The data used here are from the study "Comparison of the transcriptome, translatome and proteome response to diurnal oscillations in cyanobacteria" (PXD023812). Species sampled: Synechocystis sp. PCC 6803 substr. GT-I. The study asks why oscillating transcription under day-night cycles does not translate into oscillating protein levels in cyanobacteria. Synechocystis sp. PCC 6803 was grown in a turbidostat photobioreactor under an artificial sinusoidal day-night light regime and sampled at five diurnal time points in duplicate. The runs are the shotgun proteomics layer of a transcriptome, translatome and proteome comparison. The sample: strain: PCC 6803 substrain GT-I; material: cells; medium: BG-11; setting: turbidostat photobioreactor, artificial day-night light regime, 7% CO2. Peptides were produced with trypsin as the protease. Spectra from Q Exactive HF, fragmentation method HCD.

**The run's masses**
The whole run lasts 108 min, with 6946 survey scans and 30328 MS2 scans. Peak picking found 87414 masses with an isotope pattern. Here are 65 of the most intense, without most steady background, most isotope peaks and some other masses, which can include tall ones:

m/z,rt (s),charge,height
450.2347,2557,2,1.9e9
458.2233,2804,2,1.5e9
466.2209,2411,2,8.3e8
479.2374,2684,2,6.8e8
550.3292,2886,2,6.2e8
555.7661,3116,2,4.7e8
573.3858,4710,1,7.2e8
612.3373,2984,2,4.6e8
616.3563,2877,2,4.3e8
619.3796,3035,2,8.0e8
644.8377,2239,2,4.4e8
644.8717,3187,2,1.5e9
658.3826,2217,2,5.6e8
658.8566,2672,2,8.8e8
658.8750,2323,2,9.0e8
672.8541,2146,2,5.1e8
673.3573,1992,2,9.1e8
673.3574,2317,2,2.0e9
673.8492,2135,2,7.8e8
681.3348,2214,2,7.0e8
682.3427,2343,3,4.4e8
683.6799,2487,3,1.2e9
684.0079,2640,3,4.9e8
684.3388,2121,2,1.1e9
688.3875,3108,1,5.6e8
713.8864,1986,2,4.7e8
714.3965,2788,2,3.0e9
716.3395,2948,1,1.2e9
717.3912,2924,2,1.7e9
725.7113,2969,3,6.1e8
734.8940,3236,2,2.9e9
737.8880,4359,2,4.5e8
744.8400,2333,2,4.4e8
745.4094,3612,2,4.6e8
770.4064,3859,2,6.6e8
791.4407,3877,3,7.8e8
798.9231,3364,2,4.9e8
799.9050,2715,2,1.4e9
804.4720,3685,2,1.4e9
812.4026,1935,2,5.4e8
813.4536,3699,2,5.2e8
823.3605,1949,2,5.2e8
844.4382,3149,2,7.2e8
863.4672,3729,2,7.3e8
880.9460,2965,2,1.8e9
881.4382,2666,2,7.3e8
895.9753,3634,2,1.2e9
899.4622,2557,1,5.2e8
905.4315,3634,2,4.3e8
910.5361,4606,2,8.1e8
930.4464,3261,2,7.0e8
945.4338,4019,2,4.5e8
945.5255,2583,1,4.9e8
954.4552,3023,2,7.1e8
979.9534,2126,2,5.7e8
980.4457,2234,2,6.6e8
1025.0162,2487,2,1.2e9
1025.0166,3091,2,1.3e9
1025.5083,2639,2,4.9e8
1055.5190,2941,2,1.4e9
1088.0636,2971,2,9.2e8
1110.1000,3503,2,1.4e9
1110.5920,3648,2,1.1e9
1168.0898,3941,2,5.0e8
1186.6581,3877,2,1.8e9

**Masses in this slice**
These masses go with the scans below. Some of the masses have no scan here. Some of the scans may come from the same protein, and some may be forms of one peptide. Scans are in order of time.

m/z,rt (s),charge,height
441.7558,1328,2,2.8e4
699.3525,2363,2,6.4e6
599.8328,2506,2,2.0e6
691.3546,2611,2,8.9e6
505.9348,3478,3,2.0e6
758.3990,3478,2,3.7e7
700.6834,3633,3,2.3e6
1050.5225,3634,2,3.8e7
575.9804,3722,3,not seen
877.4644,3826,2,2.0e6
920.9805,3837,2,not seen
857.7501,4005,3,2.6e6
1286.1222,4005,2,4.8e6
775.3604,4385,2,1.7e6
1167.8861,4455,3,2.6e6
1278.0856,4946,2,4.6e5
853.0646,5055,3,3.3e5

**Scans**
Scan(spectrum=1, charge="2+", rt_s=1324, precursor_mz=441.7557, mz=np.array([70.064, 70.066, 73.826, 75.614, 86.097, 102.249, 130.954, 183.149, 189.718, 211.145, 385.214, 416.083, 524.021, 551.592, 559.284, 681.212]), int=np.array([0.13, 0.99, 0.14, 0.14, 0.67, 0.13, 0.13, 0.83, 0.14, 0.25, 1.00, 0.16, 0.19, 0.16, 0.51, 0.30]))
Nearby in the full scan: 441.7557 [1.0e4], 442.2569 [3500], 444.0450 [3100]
Possible identities:
  IPLSGGNPK - fairly confident, 90%
Source protein: Glutamine synthetase (glnA, P77961)
Ions assigned: 559.28 = y6+, 385.21 = y8++, 211.15 = b2+, 183.15 = a2+, 70.07 = imm P, 86.10 = imm L/I

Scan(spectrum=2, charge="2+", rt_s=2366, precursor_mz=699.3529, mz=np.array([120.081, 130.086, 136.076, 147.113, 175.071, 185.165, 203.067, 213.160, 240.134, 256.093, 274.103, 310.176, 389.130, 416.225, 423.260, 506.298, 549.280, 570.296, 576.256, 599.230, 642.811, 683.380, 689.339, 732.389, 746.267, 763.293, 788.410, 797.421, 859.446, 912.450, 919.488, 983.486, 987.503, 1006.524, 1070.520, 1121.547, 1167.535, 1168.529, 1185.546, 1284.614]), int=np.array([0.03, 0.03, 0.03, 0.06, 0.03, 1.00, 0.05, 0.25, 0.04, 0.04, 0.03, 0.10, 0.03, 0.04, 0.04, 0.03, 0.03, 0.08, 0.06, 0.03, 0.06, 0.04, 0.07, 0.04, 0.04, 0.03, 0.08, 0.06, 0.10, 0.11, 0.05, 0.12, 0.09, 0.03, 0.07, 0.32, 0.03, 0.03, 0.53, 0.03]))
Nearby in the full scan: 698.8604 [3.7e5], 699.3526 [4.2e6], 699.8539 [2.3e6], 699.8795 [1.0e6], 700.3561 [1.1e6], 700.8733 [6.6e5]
Possible identities:
  LVN[Deamidated]SADNLM[Oxidation]IYK - confident, 99%
Source protein: Glutamine synthetase (glnA, P77961)
Ions assigned: 147.11 = y1+, 310.18 = y2+, 423.26 = y3+, 570.30 = y4+, 683.38 = y5+, 797.42 = y6+, 912.45 = y7+, 983.49 = y8+, 1070.52 = y9+, 1185.55 = y10+, 1284.61 = y11+, 642.81 = y11++, 213.16 = b2+, 130.09 = y1-NH3+, 506.30 = y4-CH4SO+, 919.49 = y8-CH4SO+, 1006.52 = y9-CH4SO+, 1121.55 = y10-CH4SO+, 1167.54 = y10-H2O+, 1168.53 = y10-NH3+, 185.17 = a2+, 175.07 = N[Deamidated]S-CO internal, 203.07 = N[Deamidated]S internal, 256.09 = N[Deamidated]SA-H2O internal, 274.10 = N[Deamidated]SA internal, 389.13 = N[Deamidated]SAD internal, 136.08 = imm Y

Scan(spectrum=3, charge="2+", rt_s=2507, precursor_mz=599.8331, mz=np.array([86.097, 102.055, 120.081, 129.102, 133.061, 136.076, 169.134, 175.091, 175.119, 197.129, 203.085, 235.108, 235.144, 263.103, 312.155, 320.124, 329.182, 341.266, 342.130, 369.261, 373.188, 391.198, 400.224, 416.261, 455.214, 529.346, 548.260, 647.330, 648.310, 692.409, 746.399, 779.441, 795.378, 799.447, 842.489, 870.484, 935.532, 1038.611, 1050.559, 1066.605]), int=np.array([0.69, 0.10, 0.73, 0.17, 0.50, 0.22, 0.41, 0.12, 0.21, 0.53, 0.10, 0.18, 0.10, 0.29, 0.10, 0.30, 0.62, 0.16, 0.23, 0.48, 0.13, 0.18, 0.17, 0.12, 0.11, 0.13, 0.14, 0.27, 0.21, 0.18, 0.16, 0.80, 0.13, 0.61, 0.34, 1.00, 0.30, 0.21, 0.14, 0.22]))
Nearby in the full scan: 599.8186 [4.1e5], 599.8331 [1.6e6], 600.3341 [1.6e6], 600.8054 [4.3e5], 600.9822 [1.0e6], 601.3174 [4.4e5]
Possible identities:
  RLVPGFEAPVN - leaning, 70%
Source protein: Glutamine synthetase (glnA, P77961), if the peptide is right
Ions assigned: 133.06 = y1+, 329.18 = y3+, 400.22 = y4+, 369.26 = b3+, 799.45 = b7+, 870.48 = b8+, 1066.61 = b10+, 312.16 = y3-NH3+, 341.27 = a3+, 842.49 = a8+, 1038.61 = a10+, 169.13 = VP-CO internal, 197.13 = VP internal, 86.10 = imm L/I, 102.06 = imm E, 120.08 = imm F

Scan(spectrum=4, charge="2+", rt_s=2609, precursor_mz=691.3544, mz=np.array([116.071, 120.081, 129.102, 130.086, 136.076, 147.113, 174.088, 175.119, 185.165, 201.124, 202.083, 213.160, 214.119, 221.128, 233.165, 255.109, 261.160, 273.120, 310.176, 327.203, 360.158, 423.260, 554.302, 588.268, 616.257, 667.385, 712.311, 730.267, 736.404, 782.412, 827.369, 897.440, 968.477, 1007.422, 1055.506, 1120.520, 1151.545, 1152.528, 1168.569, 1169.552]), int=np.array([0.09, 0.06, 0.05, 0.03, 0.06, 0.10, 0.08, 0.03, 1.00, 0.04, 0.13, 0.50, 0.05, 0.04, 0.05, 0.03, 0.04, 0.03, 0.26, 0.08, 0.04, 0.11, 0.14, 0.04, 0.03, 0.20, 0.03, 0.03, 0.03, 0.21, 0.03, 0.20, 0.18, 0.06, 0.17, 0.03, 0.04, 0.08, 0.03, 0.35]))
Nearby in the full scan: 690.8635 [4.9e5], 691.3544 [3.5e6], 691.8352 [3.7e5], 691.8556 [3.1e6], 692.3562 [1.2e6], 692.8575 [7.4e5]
Compared with scan 2, this peptide measures about 16.00 Da lighter. Shared peaks include that scan's b2+, y1+, y2+ and y3+. Moved by the same mass: that scan's y4+ to 554.30, y5+ to 667.39, y10+ to 1169.55.
Possible identities:
  LVNSADN[Deamidated]LMIYK - confident, 99%
Source protein: Glutamine synthetase (glnA, P77961)
Ions assigned: 147.11 = y1+, 310.18 = y2+, 423.26 = y3+, 554.30 = y4+, 667.39 = y5+, 782.41 = y6+, 897.44 = y7+, 968.48 = y8+, 1055.51 = y9+, 1169.55 = y10+, 213.16 = b2+, 327.20 = b3+, 129.10 = y1-H2O+, 130.09 = y1-NH3+, 1151.55 = y10-H2O+, 1152.53 = y10-NH3+, 185.17 = a2+, 174.09 = NS-CO internal, 202.08 = NS internal, 214.12 = VN internal, 255.11 = NSA-H2O internal, 273.12 = NSA internal, 360.16 = N[Deamidated]LM internal, 136.08 = imm Y

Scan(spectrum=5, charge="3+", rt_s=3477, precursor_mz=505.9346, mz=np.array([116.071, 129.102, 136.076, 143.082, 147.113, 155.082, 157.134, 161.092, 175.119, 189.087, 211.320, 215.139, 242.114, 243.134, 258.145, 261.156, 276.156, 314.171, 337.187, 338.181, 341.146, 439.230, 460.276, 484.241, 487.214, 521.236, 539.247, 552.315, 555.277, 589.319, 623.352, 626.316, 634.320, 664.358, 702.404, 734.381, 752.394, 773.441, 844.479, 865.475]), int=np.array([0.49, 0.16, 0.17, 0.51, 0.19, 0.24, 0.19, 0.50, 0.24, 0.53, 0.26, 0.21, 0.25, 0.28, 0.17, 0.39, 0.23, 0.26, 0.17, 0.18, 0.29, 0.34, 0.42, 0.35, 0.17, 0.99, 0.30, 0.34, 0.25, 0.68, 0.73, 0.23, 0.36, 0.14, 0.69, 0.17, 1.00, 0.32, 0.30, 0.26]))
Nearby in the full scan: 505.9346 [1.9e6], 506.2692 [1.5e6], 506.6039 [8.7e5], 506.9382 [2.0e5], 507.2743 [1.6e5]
Possible identities:
  STPGSLEAALEALEK - confident, 99%
Source protein: Glutamine synthetase (glnA, P77961)
Ions assigned: 147.11 = y1+, 276.16 = y2+, 460.28 = y4+, 589.32 = y5+, 702.40 = y6+, 773.44 = y7+, 844.48 = y8+, 664.36 = y13++, 189.09 = b2+, 129.10 = y1-H2O+, 161.09 = a2+, 258.15 = a3+, 242.11 = PGS internal, 314.17 = LEA internal, 484.24 = PGSLE internal, 555.28 = PGSLEA internal

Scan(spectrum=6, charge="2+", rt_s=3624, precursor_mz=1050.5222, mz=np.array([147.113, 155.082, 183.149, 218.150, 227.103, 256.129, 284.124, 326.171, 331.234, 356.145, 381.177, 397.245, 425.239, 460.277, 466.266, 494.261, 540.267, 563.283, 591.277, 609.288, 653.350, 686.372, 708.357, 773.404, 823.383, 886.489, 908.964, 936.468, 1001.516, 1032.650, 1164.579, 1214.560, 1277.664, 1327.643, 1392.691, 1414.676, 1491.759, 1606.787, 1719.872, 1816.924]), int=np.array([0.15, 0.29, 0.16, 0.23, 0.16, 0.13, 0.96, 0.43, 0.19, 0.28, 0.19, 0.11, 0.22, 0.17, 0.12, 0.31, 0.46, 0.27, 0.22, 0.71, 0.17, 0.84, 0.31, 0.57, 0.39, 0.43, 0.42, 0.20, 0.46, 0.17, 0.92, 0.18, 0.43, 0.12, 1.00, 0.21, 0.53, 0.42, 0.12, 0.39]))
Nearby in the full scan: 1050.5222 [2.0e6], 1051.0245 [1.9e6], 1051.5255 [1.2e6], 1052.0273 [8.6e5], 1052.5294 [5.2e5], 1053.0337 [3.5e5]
Possible identities:
  PGEPLDVDIYDLSPEELAK - confident, 99%
Source protein: Glutamine synthetase (glnA, P77961)
Ions assigned: 147.11 = y1+, 218.15 = y2+, 331.23 = y3+, 460.28 = y4+, 686.37 = y6+, 773.40 = y7+, 886.49 = y8+, 1001.52 = y9+, 1164.58 = y10+, 1277.66 = y11+, 1392.69 = y12+, 1491.76 = y13+, 1606.79 = y14+, 1719.87 = y15+, 1816.92 = y16+, 908.96 = y16++, 155.08 = b2+, 284.12 = b3+, 381.18 = b4+, 494.26 = b5+, 609.29 = b6+, 708.36 = b7+, 823.38 = b8+, 936.47 = b9+, 1214.56 = b11+, 1327.64 = b12+, 1414.68 = b13+, 591.28 = b6-H2O+, 256.13 = a3+, 466.27 = a5+, 227.10 = EP internal, 326.17 = PLD internal, 356.15 = PEE internal, 425.24 = PLDV internal, 540.27 = PLDVD internal, 653.35 = PLDVDI internal

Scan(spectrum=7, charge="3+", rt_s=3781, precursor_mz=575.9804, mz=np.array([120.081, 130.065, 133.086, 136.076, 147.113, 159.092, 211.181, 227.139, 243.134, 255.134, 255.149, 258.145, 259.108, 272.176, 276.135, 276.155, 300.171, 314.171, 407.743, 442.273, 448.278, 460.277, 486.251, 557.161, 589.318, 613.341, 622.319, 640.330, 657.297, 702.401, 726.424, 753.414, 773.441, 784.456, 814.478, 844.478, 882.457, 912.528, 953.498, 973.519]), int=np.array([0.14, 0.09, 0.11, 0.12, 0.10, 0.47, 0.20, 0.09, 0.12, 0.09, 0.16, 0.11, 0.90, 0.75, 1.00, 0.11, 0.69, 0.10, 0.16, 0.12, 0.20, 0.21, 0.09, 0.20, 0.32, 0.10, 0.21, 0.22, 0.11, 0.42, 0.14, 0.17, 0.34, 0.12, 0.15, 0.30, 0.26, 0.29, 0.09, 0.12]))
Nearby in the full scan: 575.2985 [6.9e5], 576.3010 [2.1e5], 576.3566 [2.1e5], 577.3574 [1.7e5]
Relative to scan 5, the neutral mass is about 210.14 Da heavier. Recurring here: scan 5's y1+, y2+, y4+, y5+, y6+, y7+ and y8+.
Possible identities:
  IPSTPGSLEAALEALEK - confident, 99%
Source protein: Glutamine synthetase (glnA, P77961)
Ions assigned: 147.11 = y1+, 276.16 = y2+, 460.28 = y4+, 589.32 = y5+, 702.40 = y6+, 773.44 = y7+, 844.48 = y8+, 973.52 = y9+, 640.33 = b7+, 753.41 = b8+, 882.46 = b9+, 953.50 = b10+, 258.15 = y2-H2O+, 622.32 = b7-H2O+, 314.17 = LEA internal

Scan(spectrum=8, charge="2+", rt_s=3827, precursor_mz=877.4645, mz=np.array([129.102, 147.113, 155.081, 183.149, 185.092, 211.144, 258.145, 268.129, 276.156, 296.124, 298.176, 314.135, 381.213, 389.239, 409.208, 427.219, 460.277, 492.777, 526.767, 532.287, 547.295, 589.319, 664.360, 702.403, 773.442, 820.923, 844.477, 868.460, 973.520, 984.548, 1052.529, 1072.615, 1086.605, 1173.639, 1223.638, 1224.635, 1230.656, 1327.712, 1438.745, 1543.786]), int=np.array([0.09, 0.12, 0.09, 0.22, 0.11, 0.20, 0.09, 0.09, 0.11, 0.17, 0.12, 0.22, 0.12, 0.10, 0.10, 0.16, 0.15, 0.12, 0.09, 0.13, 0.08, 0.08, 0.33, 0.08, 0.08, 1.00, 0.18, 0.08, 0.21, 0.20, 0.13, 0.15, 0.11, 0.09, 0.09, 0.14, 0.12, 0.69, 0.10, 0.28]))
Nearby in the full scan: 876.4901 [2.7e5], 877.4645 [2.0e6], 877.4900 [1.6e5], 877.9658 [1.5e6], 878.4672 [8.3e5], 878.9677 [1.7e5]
Against scan 7, the neutral mass is about 28.00 Da heavier. The peaks in common include scan 7's y1+, y2+, y4+, y5+, y6+, y7+, y8+ and y9+.
Possible identities:
  IPST[Formyl]PGSLEAALEALEK - fairly confident, 85%
Source protein: Glutamine synthetase (glnA, P77961)
Ions assigned: 147.11 = y1+, 276.16 = y2+, 389.24 = y3+, 460.28 = y4+, 589.32 = y5+, 702.40 = y6+, 773.44 = y7+, 844.48 = y8+, 973.52 = y9+, 1086.61 = y10+, 1173.64 = y11+, 1230.66 = y12+, 1327.71 = y13+, 664.36 = y13++, 1543.79 = y15+, 820.92 = y16++, 211.14 = b2+, 298.18 = b3+, 427.22 = b4+, 1052.53 = b11+, 129.10 = y1-H2O+, 258.15 = y2-H2O+, 1438.75 = y14-H2O+, 409.21 = b4-H2O+, 183.15 = a2+, 868.46 = precursor-H2O++, 155.08 = PG internal, 185.09 = PS internal, 296.12 = PST[Formyl]-H2O internal, 314.14 = PST[Formyl] internal

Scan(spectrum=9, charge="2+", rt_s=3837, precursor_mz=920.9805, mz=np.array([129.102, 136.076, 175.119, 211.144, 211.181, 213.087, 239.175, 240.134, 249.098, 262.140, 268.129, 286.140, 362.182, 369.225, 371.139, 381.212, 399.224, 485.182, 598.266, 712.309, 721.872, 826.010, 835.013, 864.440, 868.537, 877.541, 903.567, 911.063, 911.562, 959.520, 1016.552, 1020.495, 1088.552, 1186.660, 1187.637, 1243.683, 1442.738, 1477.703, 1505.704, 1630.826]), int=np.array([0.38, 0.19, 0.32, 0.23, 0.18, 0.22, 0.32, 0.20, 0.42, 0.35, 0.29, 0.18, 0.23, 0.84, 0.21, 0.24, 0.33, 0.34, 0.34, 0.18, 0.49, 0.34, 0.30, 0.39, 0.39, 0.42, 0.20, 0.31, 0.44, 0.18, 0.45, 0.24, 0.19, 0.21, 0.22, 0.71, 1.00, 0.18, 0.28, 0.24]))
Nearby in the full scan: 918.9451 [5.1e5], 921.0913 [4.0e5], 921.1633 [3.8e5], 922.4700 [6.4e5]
Against scan 8, the neutral mass is about 87.03 Da heavier. Shared peaks include that scan's b2+. Shifted by that mass, divided by the ion's charge: that scan's y15+ to 1630.83 (y16+ here), y16++ to 864.44 (y17++ here).
Possible identities:
  IPSTPGSLEAALEALEKD - fairly confident, 90%
Source protein: Glutamine synthetase (glnA, P77961)
Ions assigned: 262.14 = y2+, 1088.55 = y10+, 1442.74 = y14+, 721.87 = y14++, 1630.83 = y16+, 864.44 = y17++, 211.14 = b2+, 399.22 = b4+, 381.21 = b4-H2O+, 268.13 = PST-H2O internal, 286.14 = PST internal

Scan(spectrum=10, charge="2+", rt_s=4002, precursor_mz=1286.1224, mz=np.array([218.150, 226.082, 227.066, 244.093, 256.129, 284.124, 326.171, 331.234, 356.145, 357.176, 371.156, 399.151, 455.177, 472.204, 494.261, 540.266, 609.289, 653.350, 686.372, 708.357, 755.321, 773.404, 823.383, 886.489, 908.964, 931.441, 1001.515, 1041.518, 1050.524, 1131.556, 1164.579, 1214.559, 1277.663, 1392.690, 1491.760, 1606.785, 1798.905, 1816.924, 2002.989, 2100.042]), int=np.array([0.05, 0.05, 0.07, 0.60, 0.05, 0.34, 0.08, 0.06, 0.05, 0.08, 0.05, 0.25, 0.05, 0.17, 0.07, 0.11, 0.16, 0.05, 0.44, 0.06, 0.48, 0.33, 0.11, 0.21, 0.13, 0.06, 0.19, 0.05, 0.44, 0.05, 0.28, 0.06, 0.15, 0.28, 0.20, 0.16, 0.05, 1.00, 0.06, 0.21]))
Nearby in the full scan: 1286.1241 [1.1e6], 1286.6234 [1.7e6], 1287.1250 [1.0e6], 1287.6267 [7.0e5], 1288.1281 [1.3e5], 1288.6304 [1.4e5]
Compared with scan 6, the neutral mass is about 471.20 Da heavier. Recurring here: scan 6's y9+, y10+, y11+, y12+, y13+, y14+, y16+ and y16++. Shifted by that mass: that scan's b3+ to 755.32 (b7+ here).
Possible identities:
  N[Deamidated]QIDPGEPLDVDIYDLSPEELAK - fairly confident, 85%
  NQ[Deamidated]IDPGEPLDVDIYDLSPEELAK - doubtful, 15%
Source protein: Glutamine synthetase (glnA, P77961)
Ions assigned, taking the likeliest candidate: 218.15 = y2+, 331.23 = y3+, 686.37 = y6+, 773.40 = y7+, 886.49 = y8+, 1001.52 = y9+, 1164.58 = y10+, 1277.66 = y11+, 1392.69 = y12+, 1491.76 = y13+, 1606.79 = y14+, 1816.92 = y16+, 908.96 = y16++, 2002.99 = y18+, 2100.04 = y19+, 1050.52 = y19++, 244.09 = b2+, 357.18 = b3+, 472.20 = b4+, 755.32 = b7+, 1798.91 = y16-H2O+, 1041.52 = y19-H2O++, 226.08 = b2-H2O+, 227.07 = b2-NH3+, 455.18 = b4-NH3+, 284.12 = PGE internal, 326.17 = IDP internal, 356.15 = PEE internal, 399.15 = DPGE internal, 494.26 = PGEPL internal, 540.27 = PLDVD internal, 609.29 = PGEPLD internal, 653.35 = PLDVDI internal

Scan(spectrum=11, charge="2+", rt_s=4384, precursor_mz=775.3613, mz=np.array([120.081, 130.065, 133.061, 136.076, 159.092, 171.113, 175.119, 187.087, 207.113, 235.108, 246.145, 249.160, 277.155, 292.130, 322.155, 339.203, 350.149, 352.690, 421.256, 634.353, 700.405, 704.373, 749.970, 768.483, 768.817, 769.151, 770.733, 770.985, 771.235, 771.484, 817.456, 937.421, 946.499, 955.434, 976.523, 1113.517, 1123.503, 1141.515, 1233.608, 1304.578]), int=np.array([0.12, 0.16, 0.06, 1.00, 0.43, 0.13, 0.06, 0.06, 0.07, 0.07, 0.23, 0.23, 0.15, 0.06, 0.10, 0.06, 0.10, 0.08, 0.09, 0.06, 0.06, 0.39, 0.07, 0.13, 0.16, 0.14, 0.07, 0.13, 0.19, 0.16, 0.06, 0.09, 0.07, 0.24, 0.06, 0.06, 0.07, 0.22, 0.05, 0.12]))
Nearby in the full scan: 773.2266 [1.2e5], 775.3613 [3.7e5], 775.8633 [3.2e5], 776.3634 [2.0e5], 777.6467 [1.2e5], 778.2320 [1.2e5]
Possible identities:
  YAGFSQMGLWYIGG - fairly confident, 90%
Source protein: Glutamine synthetase (glnA, P77961)
Ions assigned: 133.06 = y2+, 246.15 = y3+, 235.11 = b2+, 292.13 = b3+, 955.43 = b9+, 1141.52 = b10+, 1304.58 = b11+, 937.42 = b9-H2O+, 1123.50 = b10-H2O+, 207.11 = a2+, 1113.52 = a10+, 171.11 = GL internal, 249.16 = YI-CO internal, 277.16 = YI internal, 322.16 = WY-CO internal, 350.15 = WY internal, 120.08 = imm F, 136.08 = imm Y, 159.09 = imm W

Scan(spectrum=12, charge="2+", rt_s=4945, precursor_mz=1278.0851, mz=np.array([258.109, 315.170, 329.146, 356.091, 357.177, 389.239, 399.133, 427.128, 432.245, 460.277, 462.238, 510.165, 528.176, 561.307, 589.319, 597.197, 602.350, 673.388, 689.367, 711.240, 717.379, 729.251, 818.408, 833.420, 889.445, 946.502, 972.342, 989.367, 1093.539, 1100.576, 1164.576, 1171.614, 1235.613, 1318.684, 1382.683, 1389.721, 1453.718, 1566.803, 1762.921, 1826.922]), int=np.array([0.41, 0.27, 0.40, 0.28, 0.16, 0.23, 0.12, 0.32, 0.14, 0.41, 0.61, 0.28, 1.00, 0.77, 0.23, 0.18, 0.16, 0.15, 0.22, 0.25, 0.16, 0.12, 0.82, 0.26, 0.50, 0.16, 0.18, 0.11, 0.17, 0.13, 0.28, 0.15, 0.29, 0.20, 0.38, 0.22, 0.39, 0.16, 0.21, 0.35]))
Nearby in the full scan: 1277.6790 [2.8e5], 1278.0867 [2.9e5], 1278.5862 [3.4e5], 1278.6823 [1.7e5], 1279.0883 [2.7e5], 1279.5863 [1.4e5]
Possible identities:
  C[Pyro-carbamidomethyl]PDATSNPYLAFAAM[Oxidation]LC[Carbamidomethyl]AGIDGIK - leaning, 70%
Source protein: Glutamine synthetase (glnA, P77961), if the peptide is right
Ions assigned: 432.25 = y4+, 602.35 = y6+, 673.39 = y7+, 833.42 = y8+, 946.50 = y9+, 1093.54 = y10+, 1164.58 = y11+, 1235.61 = y12+, 1382.68 = y13+, 1453.72 = y14+, 1566.80 = y15+, 1826.92 = y17+, 356.09 = b3+, 427.13 = b4+, 528.18 = b5+, 729.25 = b7+, 989.37 = b9+, 1100.58 = y11-CH4SO+, 1171.61 = y12-CH4SO+, 1318.68 = y13-CH4SO+, 1389.72 = y14-CH4SO+, 1762.92 = y17-CH4SO+, 510.17 = b5-H2O+, 597.20 = b6-H2O+, 711.24 = b7-H2O+, 972.34 = b9-NH3+, 399.13 = a4+, 357.18 = AGID internal

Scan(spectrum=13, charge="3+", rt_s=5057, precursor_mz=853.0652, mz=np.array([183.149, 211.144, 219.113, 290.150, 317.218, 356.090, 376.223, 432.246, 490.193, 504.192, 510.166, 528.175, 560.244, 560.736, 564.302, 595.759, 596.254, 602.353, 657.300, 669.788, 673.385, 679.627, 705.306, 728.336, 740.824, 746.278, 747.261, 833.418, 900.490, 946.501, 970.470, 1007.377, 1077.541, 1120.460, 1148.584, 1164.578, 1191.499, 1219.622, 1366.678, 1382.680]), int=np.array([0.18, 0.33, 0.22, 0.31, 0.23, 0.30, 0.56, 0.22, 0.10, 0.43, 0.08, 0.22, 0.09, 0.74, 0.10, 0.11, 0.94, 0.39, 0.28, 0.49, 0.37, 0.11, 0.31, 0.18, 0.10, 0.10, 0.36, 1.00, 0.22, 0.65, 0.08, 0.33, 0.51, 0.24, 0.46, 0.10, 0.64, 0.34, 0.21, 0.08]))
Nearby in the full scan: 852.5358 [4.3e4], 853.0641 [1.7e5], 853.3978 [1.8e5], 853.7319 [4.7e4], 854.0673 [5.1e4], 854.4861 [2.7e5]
Possible identities:
  C[Carbamidomethyl]PDATSN[Deamidated]PYLAFAAMLC[Carbamidomethyl]AGIDGIK - leaning, 80%
Source protein: Glutamine synthetase (glnA, P77961), if the peptide is right
Ions assigned: 317.22 = y3+, 432.25 = y4+, 602.35 = y6+, 673.39 = y7+, 833.42 = y8+, 946.50 = y9+, 1077.54 = y10+, 1148.58 = y11+, 1219.62 = y12+, 1366.68 = y13+, 747.26 = b7+, 1007.38 = b9+, 1120.46 = b10+, 1191.50 = b11+, 219.11 = AF internal, 290.15 = AFA internal

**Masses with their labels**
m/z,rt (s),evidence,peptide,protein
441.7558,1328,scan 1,IPLSGGNPK,glnA
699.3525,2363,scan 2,LVN[Deamidated]SADNLM[Oxidation]IYK,glnA
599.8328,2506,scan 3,RLVPGFEAPVN (uncertain),"glnA, if the peptide is right"
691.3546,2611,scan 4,LVNSADN[Deamidated]LMIYK,glnA
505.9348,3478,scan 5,STPGSLEAALEALEK,glnA
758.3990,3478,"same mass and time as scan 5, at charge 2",STPGSLEAALEALEK,glnA
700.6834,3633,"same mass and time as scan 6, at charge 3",PGEPLDVDIYDLSPEELAK,glnA
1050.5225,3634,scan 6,PGEPLDVDIYDLSPEELAK,glnA
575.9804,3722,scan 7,IPSTPGSLEAALEALEK,glnA
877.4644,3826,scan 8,IPST[Formyl]PGSLEAALEALEK,glnA
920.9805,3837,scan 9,IPSTPGSLEAALEALEKD,glnA
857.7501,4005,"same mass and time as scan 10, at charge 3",N[Deamidated]QIDPGEPLDVDIYDLSPEELAK (site uncertain),glnA
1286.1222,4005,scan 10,N[Deamidated]QIDPGEPLDVDIYDLSPEELAK (site uncertain),glnA
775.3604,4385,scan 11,YAGFSQMGLWYIGG,glnA
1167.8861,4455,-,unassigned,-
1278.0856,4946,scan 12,C[Pyro-carbamidomethyl]PDATSNPYLAFAAM[Oxidation]LC[Carbamidomethyl]AGIDGIK (uncertain),"glnA, if the peptide is right"
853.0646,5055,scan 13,C[Carbamidomethyl]PDATSN[Deamidated]PYLAFAAMLC[Carbamidomethyl]AGIDGIK (uncertain),"glnA, if the peptide is right"

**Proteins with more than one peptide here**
- Scans 1, 2, 4, 5, 6, 7, 8, 9, 10 and 11: 8 peptides of Glutamine synthetase (glnA, P77961). These scans cover residues 231-242, 290-303, 348-356 and 388-428 of its 473 residues. Scans 3, 12 and 13 may belong here too.